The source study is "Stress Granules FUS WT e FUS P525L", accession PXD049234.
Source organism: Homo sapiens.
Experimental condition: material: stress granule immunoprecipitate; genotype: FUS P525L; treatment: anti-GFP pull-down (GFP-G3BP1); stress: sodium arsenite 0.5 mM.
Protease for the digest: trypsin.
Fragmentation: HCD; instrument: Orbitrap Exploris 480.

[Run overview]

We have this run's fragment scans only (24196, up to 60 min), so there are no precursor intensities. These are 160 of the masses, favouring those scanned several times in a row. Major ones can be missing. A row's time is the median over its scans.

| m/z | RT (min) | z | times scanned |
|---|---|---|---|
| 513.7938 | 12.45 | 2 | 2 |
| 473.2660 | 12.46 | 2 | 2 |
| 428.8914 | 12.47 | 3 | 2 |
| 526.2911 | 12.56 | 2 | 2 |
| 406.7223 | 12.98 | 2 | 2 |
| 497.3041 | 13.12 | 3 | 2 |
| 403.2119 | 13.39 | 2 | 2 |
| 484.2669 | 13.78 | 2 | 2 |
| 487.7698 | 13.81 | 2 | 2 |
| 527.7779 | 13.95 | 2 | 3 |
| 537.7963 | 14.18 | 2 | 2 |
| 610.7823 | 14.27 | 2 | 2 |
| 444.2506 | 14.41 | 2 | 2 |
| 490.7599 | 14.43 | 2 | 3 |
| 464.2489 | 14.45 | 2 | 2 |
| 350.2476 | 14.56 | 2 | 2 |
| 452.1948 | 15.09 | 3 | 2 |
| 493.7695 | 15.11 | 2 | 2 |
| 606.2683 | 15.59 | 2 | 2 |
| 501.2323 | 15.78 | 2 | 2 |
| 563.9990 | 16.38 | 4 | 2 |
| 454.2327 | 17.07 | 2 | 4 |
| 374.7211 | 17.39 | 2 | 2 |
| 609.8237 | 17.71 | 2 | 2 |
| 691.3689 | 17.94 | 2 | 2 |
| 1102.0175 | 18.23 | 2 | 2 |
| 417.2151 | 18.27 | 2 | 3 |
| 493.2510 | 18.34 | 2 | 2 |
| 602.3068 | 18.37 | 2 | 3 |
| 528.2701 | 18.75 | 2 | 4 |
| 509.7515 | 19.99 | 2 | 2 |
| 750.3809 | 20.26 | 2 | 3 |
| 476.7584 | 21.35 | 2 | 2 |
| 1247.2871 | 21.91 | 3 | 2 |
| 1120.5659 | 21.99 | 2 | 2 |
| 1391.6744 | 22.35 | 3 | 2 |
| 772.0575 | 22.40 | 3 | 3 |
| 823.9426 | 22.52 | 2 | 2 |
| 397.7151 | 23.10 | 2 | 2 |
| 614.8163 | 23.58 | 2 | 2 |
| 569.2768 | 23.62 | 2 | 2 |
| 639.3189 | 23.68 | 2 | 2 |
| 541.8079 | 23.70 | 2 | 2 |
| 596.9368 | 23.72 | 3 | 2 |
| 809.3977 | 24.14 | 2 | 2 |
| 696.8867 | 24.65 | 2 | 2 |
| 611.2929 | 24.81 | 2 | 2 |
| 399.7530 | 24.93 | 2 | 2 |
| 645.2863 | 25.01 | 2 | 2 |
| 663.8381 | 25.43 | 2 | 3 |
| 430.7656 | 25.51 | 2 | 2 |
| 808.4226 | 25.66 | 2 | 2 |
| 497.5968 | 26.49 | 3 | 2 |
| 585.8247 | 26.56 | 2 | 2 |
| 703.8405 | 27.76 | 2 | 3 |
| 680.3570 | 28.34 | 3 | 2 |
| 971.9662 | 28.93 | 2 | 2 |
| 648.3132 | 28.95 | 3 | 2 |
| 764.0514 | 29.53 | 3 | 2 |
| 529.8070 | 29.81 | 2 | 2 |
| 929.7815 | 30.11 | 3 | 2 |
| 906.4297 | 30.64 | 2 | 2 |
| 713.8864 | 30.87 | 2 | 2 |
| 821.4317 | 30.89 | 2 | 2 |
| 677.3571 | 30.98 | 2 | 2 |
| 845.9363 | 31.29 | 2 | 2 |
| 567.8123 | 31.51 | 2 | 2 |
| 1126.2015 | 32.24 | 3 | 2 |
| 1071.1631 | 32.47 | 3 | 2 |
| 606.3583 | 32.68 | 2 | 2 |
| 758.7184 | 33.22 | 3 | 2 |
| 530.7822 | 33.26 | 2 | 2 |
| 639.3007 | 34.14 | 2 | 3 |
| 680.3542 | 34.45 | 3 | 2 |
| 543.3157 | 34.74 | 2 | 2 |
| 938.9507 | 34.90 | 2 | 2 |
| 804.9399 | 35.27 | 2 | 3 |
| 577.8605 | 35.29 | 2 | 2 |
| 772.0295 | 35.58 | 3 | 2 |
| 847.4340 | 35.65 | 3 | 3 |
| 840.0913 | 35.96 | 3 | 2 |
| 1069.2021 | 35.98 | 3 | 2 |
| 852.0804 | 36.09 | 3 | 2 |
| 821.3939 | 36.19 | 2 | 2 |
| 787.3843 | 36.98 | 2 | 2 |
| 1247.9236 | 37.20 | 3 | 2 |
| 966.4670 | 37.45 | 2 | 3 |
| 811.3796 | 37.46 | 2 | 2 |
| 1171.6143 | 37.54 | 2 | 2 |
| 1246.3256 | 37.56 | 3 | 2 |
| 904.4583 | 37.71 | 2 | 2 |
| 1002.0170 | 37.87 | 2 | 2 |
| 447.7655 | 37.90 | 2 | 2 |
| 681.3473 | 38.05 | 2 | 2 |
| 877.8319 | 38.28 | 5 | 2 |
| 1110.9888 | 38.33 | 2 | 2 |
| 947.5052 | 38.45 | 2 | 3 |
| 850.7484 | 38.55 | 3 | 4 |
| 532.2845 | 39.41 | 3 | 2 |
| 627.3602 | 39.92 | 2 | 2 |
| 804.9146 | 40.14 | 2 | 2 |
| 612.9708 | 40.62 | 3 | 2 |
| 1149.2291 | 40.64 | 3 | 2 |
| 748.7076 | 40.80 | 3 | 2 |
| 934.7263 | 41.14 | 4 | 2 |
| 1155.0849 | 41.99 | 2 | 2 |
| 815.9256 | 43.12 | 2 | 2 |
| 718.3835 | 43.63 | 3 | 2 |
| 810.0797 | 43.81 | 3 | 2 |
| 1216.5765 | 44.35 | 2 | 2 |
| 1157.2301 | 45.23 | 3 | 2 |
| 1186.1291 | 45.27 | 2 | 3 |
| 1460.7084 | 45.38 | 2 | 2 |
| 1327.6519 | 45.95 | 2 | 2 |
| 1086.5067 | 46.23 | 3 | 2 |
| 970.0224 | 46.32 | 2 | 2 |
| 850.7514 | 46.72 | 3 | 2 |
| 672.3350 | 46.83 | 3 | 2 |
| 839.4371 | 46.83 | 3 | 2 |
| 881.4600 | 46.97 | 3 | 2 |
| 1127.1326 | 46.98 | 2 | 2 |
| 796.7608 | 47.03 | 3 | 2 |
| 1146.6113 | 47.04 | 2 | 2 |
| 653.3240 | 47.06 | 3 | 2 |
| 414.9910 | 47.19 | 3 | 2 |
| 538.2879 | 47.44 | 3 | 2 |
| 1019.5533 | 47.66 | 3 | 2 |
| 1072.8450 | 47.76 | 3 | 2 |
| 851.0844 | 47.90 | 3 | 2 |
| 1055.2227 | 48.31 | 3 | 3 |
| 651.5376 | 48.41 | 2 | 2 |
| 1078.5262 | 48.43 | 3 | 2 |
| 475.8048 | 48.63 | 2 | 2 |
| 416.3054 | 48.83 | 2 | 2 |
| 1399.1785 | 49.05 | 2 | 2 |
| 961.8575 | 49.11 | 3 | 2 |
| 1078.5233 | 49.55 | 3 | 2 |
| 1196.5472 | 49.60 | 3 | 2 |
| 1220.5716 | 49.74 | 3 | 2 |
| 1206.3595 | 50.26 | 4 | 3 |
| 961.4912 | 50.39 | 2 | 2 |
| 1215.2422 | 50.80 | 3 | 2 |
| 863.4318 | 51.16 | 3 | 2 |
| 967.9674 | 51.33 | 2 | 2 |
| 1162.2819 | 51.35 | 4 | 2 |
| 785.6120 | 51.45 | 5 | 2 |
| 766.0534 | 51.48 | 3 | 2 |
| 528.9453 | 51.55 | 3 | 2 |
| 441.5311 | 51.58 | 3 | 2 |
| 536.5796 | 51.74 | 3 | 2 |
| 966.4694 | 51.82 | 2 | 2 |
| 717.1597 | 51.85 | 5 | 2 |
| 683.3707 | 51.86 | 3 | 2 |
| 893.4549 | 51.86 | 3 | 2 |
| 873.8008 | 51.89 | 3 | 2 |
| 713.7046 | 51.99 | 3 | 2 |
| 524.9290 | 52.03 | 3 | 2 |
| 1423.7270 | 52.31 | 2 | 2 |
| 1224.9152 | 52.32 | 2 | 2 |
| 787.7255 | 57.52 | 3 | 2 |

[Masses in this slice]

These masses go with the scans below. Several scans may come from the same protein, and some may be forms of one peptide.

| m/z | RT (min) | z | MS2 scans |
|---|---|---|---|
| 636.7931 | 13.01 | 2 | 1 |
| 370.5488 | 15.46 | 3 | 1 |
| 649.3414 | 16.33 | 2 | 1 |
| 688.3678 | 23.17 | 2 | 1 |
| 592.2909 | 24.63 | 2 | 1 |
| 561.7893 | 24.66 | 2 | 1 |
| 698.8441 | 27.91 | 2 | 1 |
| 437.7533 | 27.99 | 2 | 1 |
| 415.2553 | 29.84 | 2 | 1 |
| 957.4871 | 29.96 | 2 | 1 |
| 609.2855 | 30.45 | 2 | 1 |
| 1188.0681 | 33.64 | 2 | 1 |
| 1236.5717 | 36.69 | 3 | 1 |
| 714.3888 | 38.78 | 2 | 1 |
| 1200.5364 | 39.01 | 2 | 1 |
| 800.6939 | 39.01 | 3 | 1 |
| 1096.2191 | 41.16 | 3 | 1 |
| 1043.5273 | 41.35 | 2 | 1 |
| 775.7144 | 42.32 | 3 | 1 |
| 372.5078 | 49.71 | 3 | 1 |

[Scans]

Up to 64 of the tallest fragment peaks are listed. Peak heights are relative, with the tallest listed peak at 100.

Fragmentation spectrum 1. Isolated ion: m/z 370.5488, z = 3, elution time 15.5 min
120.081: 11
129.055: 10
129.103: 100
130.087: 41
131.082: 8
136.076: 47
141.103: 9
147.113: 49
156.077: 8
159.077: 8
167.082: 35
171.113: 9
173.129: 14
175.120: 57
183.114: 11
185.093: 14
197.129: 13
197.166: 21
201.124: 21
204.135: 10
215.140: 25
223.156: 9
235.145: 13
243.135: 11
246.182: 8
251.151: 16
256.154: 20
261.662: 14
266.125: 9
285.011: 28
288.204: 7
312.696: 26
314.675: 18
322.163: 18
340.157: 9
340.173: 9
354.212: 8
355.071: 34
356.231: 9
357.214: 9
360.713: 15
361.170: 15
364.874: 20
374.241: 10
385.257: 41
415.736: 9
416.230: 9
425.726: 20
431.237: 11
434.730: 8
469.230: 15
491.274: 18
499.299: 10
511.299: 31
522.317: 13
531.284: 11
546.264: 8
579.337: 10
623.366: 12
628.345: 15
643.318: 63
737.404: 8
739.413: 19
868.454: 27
Peak assignments:
129.103,y1-H2O
130.087,y1-NH3
147.113,y1
246.182,y2
256.154,y4++
312.696,y5++
356.231,y3-H2O
357.214,y3-NH3
364.874,p-NH3+++
374.241,y3
425.726,y7-H2O++
434.730,y7++
469.230,b4-NH3
491.274,y8++
511.299,y4
739.413,y6
868.454,y7
Proposed sequence: KIEDLHQVK - 99%

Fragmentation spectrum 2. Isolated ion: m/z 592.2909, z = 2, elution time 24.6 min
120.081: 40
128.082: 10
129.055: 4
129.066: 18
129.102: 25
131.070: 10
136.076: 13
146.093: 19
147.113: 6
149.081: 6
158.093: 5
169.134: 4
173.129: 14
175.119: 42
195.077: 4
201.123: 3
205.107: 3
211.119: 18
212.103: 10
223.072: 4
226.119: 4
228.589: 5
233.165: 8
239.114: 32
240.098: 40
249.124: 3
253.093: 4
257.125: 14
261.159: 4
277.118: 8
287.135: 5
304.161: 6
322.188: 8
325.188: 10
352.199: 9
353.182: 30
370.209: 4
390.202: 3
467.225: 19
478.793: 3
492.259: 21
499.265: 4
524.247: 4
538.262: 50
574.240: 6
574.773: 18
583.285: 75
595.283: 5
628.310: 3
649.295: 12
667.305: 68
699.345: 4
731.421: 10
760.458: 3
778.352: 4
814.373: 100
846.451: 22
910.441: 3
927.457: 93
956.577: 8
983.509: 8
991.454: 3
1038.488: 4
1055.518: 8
Peak assignments:
120.081,F immonium
136.076,Y immonium
158.093,y1-NH3
175.119,y1
233.165,int. LF-CO
239.114,b2-H2O
240.098,b2-NH3
249.124,int. FE-CO
257.125,b2
261.159,int. LF
277.118,int. FE
287.135,y2-NH3
304.161,y2
352.199,b3-H2O
353.182,b3-NH3
370.209,b3
390.202,int. LFE
467.225,y3
499.265,b4-H2O
538.262,y4
583.285,p-H2O++
628.310,b5-H2O
649.295,y5-H2O
667.305,y5
699.345,b6-H2O
814.373,y6
927.457,y7
991.454,b8-H2O
1038.488,y8-NH3
1055.518,y8
Proposed sequence: QQLFEAYER - 99%

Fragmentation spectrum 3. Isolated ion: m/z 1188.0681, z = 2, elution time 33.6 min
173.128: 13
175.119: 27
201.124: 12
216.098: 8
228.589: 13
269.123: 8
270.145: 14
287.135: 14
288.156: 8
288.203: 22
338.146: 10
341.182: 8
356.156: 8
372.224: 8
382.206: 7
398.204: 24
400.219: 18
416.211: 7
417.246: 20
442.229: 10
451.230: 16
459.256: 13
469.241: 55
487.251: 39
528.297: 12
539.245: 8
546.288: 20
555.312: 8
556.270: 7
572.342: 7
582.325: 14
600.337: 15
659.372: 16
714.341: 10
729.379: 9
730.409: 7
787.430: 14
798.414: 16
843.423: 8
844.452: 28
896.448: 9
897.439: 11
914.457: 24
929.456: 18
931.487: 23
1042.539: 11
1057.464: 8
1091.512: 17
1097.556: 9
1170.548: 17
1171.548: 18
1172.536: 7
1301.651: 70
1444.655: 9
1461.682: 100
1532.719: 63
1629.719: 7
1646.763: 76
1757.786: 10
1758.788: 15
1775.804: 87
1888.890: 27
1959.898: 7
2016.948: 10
Peak assignments:
173.128,a2
175.119,y1
201.124,b2
216.098,int. SAG
270.145,b3-H2O
287.135,int. SAGA
288.156,b3
288.203,y2
341.182,b4-H2O
398.204,b5-H2O
400.219,y3-NH3
416.211,b5
417.246,y3
459.256,a6
469.241,b6-H2O
487.251,b6
546.288,y4
572.342,a7
582.325,b7-H2O
600.337,b7
659.372,y5
729.379,b8
730.409,y6
787.430,y7
843.423,b9
844.452,y8
896.448,b10-H2O
897.439,b10-NH3
914.457,b10
931.487,y9
1057.464,b11-NH3
1091.512,y10
1170.548,b12-NH3
1171.548,y11-NH3
1301.651,y12
1444.655,b14
1461.682,y13
1532.719,y14
1646.763,y15
1757.786,y16-H2O
1758.788,y16-NH3
1775.804,y16
1888.890,y17
2016.948,y19
Proposed sequence: SLSAGAIENAC(+57.02)LPC(+57.02)SGGALEELR - 98%

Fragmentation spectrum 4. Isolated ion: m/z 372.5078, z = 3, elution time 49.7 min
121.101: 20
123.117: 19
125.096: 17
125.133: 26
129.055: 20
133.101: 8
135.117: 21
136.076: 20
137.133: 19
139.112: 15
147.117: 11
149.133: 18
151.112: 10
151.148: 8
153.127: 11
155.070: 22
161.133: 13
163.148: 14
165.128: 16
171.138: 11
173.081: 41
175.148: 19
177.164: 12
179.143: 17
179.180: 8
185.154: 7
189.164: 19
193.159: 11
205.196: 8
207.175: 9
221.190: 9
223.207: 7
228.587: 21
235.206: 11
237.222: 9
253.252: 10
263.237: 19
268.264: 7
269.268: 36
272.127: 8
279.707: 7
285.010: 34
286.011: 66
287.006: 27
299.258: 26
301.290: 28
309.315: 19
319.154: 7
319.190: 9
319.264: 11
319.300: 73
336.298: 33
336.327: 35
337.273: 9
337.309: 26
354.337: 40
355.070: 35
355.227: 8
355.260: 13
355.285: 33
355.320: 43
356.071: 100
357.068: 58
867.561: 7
Peak assignments: no ion series assigned
Proposed sequence: unassigned

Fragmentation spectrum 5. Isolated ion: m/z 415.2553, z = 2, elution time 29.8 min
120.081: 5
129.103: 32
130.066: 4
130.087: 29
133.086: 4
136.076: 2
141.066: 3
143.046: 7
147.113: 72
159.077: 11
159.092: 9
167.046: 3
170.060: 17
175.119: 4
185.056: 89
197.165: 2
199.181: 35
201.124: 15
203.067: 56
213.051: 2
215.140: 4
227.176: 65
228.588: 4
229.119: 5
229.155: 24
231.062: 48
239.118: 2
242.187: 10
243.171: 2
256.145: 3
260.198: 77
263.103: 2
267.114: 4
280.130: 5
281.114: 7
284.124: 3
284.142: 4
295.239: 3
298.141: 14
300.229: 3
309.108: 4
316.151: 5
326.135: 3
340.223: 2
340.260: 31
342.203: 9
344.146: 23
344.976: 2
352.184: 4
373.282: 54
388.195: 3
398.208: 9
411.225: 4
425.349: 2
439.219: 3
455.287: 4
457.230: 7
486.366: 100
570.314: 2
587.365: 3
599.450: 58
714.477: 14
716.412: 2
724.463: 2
Peak assignments:
129.103,y1-H2O
130.087,y1-NH3
147.113,y1
199.181,int. IL-CO
201.124,int. DI-CO
203.067,a2
213.051,b2-H2O
227.176,int. IL
229.119,int. DI
231.062,b2
242.187,y2-H2O
243.171,y2-NH3
260.198,y2
300.229,y5++
316.151,a3
326.135,b3-H2O
340.260,int. ILL
342.203,int. DIL
344.146,b3
373.282,y3
439.219,b4-H2O
455.287,int. DILL
457.230,b4
486.366,y4
570.314,b5
599.450,y5
714.477,y6
Proposed sequence: DDILLLK - 99%

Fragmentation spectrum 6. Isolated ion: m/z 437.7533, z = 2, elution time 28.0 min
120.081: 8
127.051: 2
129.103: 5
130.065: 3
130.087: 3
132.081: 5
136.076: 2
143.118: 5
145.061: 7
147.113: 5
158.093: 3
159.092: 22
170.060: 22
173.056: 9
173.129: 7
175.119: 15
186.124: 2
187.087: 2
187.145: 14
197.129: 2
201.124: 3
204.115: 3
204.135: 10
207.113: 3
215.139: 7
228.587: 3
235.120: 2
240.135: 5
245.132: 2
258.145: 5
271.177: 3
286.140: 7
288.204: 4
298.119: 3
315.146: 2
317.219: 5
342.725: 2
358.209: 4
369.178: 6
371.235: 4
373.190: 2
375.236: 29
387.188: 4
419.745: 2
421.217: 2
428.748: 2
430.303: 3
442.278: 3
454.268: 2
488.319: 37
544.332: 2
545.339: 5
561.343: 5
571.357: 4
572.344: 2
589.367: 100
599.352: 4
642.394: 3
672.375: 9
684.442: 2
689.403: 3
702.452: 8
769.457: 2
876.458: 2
Peak assignments:
145.061,a2
158.093,y1-NH3
173.056,b2
173.129,int. LS-CO
175.119,y1
187.145,int. LT-CO
197.129,int. LT-H2O
201.124,int. LS
215.139,int. LT
258.145,a3
271.177,y2-NH3
286.140,b3
288.204,y2
342.725,y6-H2O++
358.209,y3-NH3
369.178,b4-H2O
371.235,y7-H2O++
375.236,y3
387.188,b4
428.748,p-H2O++
488.319,y4
571.357,y5-H2O
572.344,y5-NH3
589.367,y5
684.442,y6-H2O
702.452,y6
Proposed sequence: DGLTLSLR - 99%
Probably co-isolated: WQMLIGK (2+), giving y1 147.113, y2 204.135, b2 315.146, y3 317.219, y4 430.303, y5 561.343, y6 689.403

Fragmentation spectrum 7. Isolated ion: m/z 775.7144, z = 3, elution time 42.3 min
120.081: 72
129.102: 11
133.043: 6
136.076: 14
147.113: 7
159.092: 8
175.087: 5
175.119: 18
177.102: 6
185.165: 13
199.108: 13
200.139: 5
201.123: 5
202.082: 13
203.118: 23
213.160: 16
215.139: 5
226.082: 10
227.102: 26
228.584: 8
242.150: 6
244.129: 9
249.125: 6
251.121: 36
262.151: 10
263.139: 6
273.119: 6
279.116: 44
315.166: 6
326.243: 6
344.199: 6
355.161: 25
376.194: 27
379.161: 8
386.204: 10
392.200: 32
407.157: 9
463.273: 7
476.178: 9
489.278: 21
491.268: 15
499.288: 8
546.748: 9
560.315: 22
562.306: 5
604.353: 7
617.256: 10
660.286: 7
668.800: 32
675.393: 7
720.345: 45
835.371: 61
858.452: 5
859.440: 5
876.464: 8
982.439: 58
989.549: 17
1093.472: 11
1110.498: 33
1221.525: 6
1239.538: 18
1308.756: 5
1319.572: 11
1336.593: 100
Peak assignments:
120.081,F immonium
133.043,C(cam) immonium
175.119,y1
185.165,int. LV-CO
199.108,int. PE-CO
202.082,int. SN
213.160,int. LV
227.102,int. PE
251.121,a2
262.151,y2
273.119,int. ASN
279.116,b2
315.166,int. SNL
326.243,int. LVL
344.199,int. MLV
355.161,int. PEQ
376.194,y3
386.204,int. LASN
392.200,b3
463.273,a4
489.278,y4
491.268,b4
546.748,y9-H2O++
560.315,y5
604.353,b5
617.256,int. PEQFD
660.286,y11-NH3++
668.800,y11++
675.393,b6
720.345,y6
835.371,y7
858.452,b8-H2O
859.440,b8-NH3
876.464,b8
982.439,y8
989.549,b9
1093.472,y9-NH3
1110.498,y9
1221.525,y10-H2O
1239.538,y10
1319.572,y11-NH3
1336.593,y11
Proposed sequence: FMLVLASNLPEQFDC(+57.02)AINSR - 99%

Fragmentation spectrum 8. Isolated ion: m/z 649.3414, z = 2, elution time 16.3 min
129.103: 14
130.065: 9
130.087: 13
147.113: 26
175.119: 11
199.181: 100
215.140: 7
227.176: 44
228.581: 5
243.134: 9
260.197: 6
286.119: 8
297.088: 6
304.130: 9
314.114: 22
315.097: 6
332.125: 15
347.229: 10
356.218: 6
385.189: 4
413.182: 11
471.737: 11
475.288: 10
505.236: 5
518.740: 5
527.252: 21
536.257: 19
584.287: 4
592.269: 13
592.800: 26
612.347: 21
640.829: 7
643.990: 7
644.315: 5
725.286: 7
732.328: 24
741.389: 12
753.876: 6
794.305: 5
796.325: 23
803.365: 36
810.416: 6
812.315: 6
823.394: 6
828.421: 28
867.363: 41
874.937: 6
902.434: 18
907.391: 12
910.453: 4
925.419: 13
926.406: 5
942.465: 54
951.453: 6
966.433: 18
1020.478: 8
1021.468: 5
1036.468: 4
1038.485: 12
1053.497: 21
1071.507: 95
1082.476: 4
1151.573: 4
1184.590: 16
Peak assignments:
129.103,y1-H2O
130.087,y1-NH3
147.113,y1
199.181,a2
215.140,int. LE-CO
227.176,b2
243.134,int. LE
260.197,y2
347.229,y3
356.218,b3
471.737,y8++
475.288,y4
527.252,y9-H2O++
536.257,y9++
584.287,y10-NH3++
592.800,y10++
612.347,y5
640.829,p-NH3++
741.389,y6
810.416,y7-H2O
823.394,b7
828.421,y7
942.465,y8
951.453,b8
1020.478,b9-H2O
1021.468,b9-NH3
1038.485,b9
1053.497,y9-H2O
1071.507,y9
1151.573,b10
1184.590,y10
Proposed sequence: LLENSEHQSIK - 99%

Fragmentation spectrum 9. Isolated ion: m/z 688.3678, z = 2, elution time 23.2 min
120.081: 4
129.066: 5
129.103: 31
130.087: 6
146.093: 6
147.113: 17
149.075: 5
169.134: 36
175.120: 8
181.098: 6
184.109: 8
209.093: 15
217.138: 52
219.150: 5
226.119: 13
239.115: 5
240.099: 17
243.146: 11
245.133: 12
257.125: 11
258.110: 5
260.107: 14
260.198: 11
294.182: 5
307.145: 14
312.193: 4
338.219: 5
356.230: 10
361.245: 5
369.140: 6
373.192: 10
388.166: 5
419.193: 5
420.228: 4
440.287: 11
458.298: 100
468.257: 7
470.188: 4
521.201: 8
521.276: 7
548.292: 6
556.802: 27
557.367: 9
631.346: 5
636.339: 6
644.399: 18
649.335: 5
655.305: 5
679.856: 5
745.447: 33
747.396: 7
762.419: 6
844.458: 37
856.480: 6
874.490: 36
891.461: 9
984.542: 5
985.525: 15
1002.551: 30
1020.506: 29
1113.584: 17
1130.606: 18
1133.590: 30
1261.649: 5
Peak assignments:
129.103,y1-H2O
130.087,y1-NH3
147.113,y1
226.119,b2-NH3
243.146,b2
307.145,y2
338.219,b3-H2O
356.230,b3
420.228,y3
521.276,y4
631.346,y10++
649.335,y5
679.856,p-NH3++
762.419,y6
891.461,y7
1020.506,y8
1133.590,y9
Proposed sequence: NKLEELQTLC(+57.02)K - 99%
Probably co-isolated: IMQQETSVPTLK (2+), giving b2 245.133, y2 260.198, y3 361.245, b3 373.192, y4 458.298, y5 557.367, y6 644.399, y7 745.447, y8 874.490, y9 1002.551, y10 1130.606, y11 1261.649

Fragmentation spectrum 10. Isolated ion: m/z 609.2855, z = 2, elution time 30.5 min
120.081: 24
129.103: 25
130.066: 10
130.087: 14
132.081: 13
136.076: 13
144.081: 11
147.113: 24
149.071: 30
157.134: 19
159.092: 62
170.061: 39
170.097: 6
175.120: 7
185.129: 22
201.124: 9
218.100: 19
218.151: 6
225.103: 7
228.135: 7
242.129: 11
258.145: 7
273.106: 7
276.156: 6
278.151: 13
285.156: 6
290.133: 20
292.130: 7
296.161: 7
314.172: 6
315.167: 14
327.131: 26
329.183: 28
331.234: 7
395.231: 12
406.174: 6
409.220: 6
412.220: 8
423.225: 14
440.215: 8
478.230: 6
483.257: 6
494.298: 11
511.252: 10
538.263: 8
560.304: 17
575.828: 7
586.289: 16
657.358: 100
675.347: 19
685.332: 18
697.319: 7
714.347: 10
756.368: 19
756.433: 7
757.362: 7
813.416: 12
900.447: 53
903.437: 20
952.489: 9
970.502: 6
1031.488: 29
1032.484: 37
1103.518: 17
Peak assignments:
120.081,F immonium
129.103,y1-H2O
130.087,y1-NH3
136.076,Y immonium
147.113,y1
159.092,W immonium
258.145,y2-H2O
276.156,y2
290.133,a2
315.167,int. SVQ
423.225,y3
478.230,int. SVQY
538.263,int. VQYF
586.289,y4
697.319,y5-NH3
714.347,y5
813.416,y6
900.447,y7
1031.488,y8
1032.484,y8 13C
Proposed sequence: WMSVQYFEK - 99%

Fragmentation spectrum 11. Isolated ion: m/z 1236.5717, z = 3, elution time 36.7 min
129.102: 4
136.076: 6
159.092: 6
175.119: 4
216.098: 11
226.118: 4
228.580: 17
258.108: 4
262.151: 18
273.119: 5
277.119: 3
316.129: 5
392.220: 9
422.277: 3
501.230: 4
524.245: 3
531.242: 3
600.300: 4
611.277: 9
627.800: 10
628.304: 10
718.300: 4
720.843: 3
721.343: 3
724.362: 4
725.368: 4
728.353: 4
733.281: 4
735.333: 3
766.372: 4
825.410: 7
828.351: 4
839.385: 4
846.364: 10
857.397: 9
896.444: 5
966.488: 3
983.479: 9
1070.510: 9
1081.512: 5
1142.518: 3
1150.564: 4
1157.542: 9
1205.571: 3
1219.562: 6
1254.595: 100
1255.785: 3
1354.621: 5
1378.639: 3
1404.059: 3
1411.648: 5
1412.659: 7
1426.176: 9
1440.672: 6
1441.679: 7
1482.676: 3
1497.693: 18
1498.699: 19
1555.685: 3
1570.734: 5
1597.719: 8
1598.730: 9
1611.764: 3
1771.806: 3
Peak assignments:
159.092,W immonium
175.119,y1
216.098,b2
258.108,int. QE
262.151,y2
273.119,b3
422.277,int. PPVK
501.230,b5
524.245,y4
531.242,int. PSSSAT
600.300,b6
611.277,y5
627.800,y12++
628.304,y12++ 13C
720.843,y13++
721.343,y13++ 13C
724.362,y6
728.353,b7
825.410,y7
839.385,b8-H2O
857.397,b8
896.444,y8
983.479,y9
1070.510,y10
1150.564,b11
1157.542,y11
1254.595,y12
1354.621,b26-NH3++
1440.672,y13
1441.679,y13 13C
1497.693,y14
1498.699,y14 13C
Proposed sequence: SQGLDVQEPPVKDGGDLSDC(+57.02)LGWPSSSATLSFDSR - 99%

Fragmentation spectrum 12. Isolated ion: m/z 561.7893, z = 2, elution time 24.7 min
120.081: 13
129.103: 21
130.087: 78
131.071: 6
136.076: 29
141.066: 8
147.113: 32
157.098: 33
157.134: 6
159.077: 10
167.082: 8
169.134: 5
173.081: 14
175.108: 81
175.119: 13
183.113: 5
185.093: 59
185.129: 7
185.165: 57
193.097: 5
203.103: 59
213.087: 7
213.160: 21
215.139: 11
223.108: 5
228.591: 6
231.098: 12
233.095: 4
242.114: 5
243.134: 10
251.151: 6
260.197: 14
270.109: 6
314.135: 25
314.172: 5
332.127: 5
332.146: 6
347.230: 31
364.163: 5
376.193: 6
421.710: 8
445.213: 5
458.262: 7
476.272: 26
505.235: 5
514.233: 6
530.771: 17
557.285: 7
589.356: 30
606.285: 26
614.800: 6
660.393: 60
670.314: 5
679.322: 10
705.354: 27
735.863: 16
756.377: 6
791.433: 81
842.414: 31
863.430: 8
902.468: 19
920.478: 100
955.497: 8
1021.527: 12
Peak assignments:
129.103,y1-H2O
130.087,y1-NH3
147.113,y1
157.134,int. AL-CO
175.108,a2
185.093,b2-H2O
185.129,int. AL
203.103,b2
213.087,int. TE-H2O
215.139,int. LE-CO
231.098,int. TE
243.134,int. LE
260.197,y2
314.135,b3-H2O
314.172,int. ALE
332.127,int. EMA
332.146,b3
347.230,y3
445.213,int. EMAL
458.262,y4-H2O
476.272,y4
589.356,y5
660.393,y6
791.433,y7
902.468,y8-H2O
920.478,y8
1021.527,y9
Proposed sequence: TTEMALESLK - 99%

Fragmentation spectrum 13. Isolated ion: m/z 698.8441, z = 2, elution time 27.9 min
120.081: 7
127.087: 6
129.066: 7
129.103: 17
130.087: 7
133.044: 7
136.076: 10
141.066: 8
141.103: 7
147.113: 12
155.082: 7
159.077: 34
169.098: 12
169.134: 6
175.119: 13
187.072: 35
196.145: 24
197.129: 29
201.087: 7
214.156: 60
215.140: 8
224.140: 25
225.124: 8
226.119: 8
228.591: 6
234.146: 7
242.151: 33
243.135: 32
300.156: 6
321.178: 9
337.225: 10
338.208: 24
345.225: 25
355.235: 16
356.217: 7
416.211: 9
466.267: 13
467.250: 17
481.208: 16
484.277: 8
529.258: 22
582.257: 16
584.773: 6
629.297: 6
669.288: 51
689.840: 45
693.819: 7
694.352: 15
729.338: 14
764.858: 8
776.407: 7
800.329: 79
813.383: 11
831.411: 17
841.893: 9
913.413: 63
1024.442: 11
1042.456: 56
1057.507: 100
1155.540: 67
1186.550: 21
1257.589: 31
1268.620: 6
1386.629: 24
Peak assignments:
129.103,y1-H2O
130.087,y1-NH3
133.044,C(cam) immonium
147.113,y1
214.156,a2
215.140,int. LE-CO
224.140,b2-H2O
225.124,b2-NH3
234.146,y2
242.151,b2
243.135,int. LE
321.178,y3
337.225,b3-H2O
338.208,b3-NH3
355.235,b3
356.217,int. LLE
466.267,b4-H2O
467.250,b4-NH3
481.208,y4
484.277,b4
582.257,y5
669.288,y6
689.840,p-H2O++
800.329,y7
913.413,y8
1024.442,y9-H2O
1042.456,y9
1155.540,y10
1268.620,y11
Proposed sequence: QLLEIMSTC(+57.02)SSK - 99%
Probably co-isolated: DALDGPAAEAEPEHSFDGLR (3+), giving y1 175.119, b2 187.072, b3 300.156, y3 345.225, y6 694.352, y7 831.411, y9 1057.507, y10 1186.550, y11 1257.589, y12 1386.629

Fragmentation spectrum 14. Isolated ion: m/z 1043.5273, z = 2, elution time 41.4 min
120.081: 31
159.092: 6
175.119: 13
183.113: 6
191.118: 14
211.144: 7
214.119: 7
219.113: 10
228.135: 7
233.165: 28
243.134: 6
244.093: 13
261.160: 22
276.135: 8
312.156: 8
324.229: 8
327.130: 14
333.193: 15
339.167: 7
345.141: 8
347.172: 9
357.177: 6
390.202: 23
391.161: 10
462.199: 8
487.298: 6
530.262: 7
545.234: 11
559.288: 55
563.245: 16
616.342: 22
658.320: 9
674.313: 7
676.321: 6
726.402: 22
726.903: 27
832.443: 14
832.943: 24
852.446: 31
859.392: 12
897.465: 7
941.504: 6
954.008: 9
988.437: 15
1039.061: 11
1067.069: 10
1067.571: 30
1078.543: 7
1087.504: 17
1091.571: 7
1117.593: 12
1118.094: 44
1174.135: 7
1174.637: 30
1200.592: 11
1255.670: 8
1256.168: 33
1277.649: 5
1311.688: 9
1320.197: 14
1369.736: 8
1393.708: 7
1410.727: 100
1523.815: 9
Peak assignments:
120.081,F immonium
159.092,W immonium
191.118,a2
219.113,b2
324.229,int. LPL
327.130,int. QDT-H2O
333.193,y2
345.141,int. QDT
347.172,b3
391.161,int. FQD
462.199,b4
545.234,b5-H2O
559.288,y4
563.245,b5
658.320,b6-H2O
674.313,y5
859.392,y7
988.437,y8
1087.504,y9
1200.592,y10
1393.708,y12-NH3
1410.727,y12
1523.815,y13
Proposed sequence: AFQDTLPLLVENADPEWK - 99%
Probably co-isolated: FLEVQYLTGGLIEPDTPGRVPLDEALQR (3+), giving y1 175.119, b2 261.160, b3 390.202, y4 487.298, y5 616.342, y8 941.504

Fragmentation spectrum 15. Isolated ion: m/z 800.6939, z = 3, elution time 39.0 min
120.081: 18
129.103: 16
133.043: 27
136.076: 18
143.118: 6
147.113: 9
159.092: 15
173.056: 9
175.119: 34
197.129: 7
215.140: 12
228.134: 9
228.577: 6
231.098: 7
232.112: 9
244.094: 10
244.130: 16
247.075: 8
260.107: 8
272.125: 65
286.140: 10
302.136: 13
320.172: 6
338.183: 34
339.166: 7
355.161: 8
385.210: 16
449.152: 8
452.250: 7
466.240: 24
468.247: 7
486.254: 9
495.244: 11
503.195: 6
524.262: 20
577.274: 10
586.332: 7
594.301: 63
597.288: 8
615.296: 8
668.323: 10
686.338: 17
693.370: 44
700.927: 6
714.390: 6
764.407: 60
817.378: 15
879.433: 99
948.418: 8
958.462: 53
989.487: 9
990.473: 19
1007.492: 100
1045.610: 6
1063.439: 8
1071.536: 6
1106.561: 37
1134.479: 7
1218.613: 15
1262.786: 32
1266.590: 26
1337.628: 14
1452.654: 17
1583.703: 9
Peak assignments:
133.043,C(cam) immonium
136.076,Y immonium
173.056,b2
175.119,y1
197.129,int. LT-H2O
215.140,int. LT
228.134,int. VQ
231.098,int. TE
232.112,int. C(+57.02)V-CO
244.094,int. QD
244.130,a3
247.075,int. MD
260.107,int. C(+57.02)V
272.125,b3
286.140,int. DAV
302.136,int. TEA
320.172,y2-H2O
338.183,y2
385.210,b4
449.152,int. AMMD
466.240,y3
468.247,b5-H2O
486.254,b5
495.244,y8-H2O++
503.195,int. C(+57.02)VQD
577.274,y4-NH3
594.301,y4
597.288,b6-H2O
615.296,b6
668.323,b7-H2O
686.338,b7
693.370,y5
764.407,y6
817.378,b8
879.433,y7
948.418,b9
989.487,y8-H2O
990.473,y8-NH3
1007.492,y8
1063.439,b10
1106.561,y9
1134.479,b11
1266.590,y10
1337.628,y11
1452.654,y12
1583.703,y13
Proposed sequence: DGVLTEAMMDAC(+57.02)VQDAVQQYR - 99%

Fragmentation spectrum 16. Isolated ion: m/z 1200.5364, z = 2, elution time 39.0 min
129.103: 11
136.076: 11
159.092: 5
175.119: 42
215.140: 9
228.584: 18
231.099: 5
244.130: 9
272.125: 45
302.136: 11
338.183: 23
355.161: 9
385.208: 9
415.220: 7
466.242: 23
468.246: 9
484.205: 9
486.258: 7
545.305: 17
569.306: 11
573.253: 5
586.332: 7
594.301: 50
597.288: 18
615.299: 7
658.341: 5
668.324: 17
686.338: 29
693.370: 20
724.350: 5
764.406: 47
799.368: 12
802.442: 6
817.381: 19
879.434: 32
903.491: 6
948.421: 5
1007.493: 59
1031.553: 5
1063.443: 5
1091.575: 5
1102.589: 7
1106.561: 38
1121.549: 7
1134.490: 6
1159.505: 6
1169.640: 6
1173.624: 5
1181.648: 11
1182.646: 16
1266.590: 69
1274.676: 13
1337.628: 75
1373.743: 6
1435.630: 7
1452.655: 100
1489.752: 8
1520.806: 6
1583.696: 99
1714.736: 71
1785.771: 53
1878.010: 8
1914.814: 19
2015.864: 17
Same neutral mass as scan 15, in a different charge state and at about the same time. Recurring here: that scan's y6, y7, y8, y9, y10, y11, y12 and y13.
Peak assignments:
136.076,Y immonium
175.119,y1
215.140,int. LT
231.099,int. TE
244.130,a3
272.125,b3
302.136,int. TEA
338.183,y2
385.208,b4
415.220,int. LTEA
466.242,y3
468.246,b5-H2O
486.258,b5
594.301,y4
597.288,b6-H2O
615.299,b6
658.341,a7
668.324,b7-H2O
686.338,b7
693.370,y5
764.406,y6
799.368,b8-H2O
817.381,b8
879.434,y7
948.421,b9
1007.493,y8
1063.443,b10
1106.561,y9
1134.490,b11
1266.590,y10
1337.628,y11
1435.630,y12-NH3
1452.655,y12
1583.696,y13
1714.736,y14
1785.771,y15
1914.814,y16
2015.864,y17
Proposed sequence: DGVLTEAMMDAC(+57.02)VQDAVQQYR - 99%

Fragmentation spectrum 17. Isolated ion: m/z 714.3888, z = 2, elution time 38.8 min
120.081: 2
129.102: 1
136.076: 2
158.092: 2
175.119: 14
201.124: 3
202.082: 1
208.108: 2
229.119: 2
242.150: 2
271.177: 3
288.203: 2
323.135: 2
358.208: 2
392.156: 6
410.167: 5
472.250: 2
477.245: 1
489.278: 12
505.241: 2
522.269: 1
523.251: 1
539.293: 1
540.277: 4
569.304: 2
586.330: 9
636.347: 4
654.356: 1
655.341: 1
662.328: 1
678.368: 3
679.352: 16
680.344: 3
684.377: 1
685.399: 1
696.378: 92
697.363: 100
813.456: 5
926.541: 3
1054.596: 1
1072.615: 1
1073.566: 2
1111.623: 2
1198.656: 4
Peak assignments: no ion series assigned
Proposed sequence: no reliable match

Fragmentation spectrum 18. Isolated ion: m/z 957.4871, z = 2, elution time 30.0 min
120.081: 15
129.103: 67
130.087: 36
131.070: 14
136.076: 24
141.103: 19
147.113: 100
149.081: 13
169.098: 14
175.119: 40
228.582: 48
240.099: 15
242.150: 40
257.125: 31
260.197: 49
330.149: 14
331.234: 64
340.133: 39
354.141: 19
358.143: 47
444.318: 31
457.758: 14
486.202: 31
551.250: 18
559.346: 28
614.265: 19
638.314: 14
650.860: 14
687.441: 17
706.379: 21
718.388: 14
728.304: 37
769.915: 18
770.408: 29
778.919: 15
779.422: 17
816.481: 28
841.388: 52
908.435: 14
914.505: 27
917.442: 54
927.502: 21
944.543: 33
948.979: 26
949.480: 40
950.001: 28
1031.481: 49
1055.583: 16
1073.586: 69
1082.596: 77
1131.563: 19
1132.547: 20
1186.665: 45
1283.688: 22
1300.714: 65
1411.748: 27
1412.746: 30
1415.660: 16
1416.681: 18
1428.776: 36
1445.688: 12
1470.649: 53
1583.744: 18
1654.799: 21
Peak assignments: no ion series assigned
Proposed sequence: no reliable match

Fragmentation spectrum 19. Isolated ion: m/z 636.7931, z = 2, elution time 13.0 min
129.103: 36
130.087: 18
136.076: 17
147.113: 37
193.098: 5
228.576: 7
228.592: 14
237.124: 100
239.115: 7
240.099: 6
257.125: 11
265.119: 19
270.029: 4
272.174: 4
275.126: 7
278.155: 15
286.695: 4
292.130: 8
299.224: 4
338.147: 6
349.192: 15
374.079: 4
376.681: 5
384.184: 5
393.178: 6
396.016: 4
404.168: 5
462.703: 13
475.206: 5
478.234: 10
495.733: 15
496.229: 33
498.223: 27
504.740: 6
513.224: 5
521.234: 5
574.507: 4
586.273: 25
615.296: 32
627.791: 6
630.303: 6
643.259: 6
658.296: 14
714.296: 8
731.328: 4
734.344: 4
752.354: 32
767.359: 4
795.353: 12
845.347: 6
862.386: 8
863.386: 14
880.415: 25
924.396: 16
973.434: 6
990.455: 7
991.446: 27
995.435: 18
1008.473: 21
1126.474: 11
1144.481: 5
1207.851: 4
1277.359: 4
Peak assignments:
129.103,y1-H2O
130.087,y1-NH3
136.076,Y immonium
147.113,y1
237.124,a2
257.125,int. QQ
265.119,b2
275.126,int. HH
278.155,y2
292.130,int. YQ
338.147,int. HEA
349.192,y3
376.681,y6++
393.178,b3
404.168,int. HHE
462.703,b7++
475.206,int. HHEA
478.234,y4
495.733,y8-H2O++
496.229,y8-NH3++
498.223,b8++
504.740,y8++
521.234,b4
586.273,y9++
615.296,y5
627.791,p-H2O++
630.303,a5
658.296,b5
734.344,y6-H2O
752.354,y6
767.359,a6
795.353,b6
863.386,y7-NH3
880.415,y7
924.396,b7
990.455,y8-H2O
991.446,y8-NH3
995.435,b8
1008.473,y8
1126.474,b9
Proposed sequence: TYQQHHEAMK - 99%

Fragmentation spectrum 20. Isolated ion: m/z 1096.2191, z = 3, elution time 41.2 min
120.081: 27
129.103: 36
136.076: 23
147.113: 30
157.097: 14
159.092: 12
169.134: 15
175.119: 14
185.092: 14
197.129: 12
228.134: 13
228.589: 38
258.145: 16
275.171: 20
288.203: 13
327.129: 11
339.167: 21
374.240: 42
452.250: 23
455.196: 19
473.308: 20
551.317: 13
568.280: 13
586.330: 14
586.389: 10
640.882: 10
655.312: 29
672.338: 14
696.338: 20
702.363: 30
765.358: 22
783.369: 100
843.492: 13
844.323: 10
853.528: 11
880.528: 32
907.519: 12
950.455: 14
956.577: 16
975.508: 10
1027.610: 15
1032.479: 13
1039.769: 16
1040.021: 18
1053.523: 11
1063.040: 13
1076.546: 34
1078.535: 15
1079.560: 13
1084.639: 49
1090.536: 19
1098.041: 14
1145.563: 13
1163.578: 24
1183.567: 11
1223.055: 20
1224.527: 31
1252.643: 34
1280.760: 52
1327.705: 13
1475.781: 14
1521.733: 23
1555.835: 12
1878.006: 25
Peak assignments:
129.103,y1-H2O
147.113,y1
157.097,a2
169.134,int. PV-CO
185.092,b2
197.129,int. PV
228.134,int. VQ
258.145,y2-NH3
275.171,y2
374.240,y3
455.196,int. PPME
473.308,y4
568.280,int. PPMEL
586.389,y5
640.882,y12++
655.312,b6
696.338,int. PPMELQ
765.358,b7-H2O
783.369,b7
843.492,y7
956.577,y8
1027.610,y9
1076.546,b10
1084.639,y10
1090.536,p-NH3+++
1145.563,b11-H2O
1163.578,b11
1252.643,y23++
1280.760,y12
Proposed sequence: SPPMELQPPVSPQQSEC(+57.02)NPVGALQELVVQK - 99%

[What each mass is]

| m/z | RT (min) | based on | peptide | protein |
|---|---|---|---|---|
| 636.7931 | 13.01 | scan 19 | TYQQHHEAMK | CEP152 |
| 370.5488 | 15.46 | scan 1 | KIEDLHQVK | CEP152 |
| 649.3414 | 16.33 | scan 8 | LLENSEHQSIK | CEP152 |
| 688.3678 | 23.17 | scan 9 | NKLEELQTLC(+57.02)K | CEP152 |
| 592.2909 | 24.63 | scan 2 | QQLFEAYER | CEP152 |
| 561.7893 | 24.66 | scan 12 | TTEMALESLK | CEP152 |
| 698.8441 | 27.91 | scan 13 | QLLEIMSTC(+57.02)SSK | CEP152 |
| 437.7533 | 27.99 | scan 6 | DGLTLSLR | CEP152 |
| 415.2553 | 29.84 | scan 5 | DDILLLK | CEP152 |
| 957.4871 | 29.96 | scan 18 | unassigned | - |
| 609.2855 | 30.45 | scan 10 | WMSVQYFEK | CEP152 |
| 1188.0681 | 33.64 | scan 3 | SLSAGAIENAC(+57.02)LPC(+57.02)SGGALEELR | CEP152 |
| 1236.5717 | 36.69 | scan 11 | SQGLDVQEPPVKDGGDLSDC(+57.02)LGWPSSSATLSFDSR | CEP152 |
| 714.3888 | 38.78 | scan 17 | unassigned | - |
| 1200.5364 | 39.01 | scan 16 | DGVLTEAMMDAC(+57.02)VQDAVQQYR | ATAD3B |
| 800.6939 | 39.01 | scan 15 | DGVLTEAMMDAC(+57.02)VQDAVQQYR | ATAD3B |
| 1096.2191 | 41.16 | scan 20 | SPPMELQPPVSPQQSEC(+57.02)NPVGALQELVVQK | TARBP2 |
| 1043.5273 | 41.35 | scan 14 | AFQDTLPLLVENADPEWK | CEP152 |
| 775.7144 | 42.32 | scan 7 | FMLVLASNLPEQFDC(+57.02)AINSR | ATAD3B |
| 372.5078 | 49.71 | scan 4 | unassigned | - |

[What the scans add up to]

- Scans 1, 2, 3, 5, 6, 8, 9, 10, 11, 12, 13, 14 and 19: 13 peptides of Centrosomal protein of 152 kDa (CEP152, O94986). These scans cover residues 281-288, 331-340, 577-585, 619-625, 677-686, 702-710, 1069-1089, 1097-1114, 1230-1240, 1245-1267, 1422-1432 and 1552-1586 of its 1710 residues.
- Scans 7, 15 and 16: 2 peptides of ATPase family AAA domain-containing protein 3B (ATAD3B, Q5T9A4). These scans cover residues 447-466 and 546-566 of its 648 residues.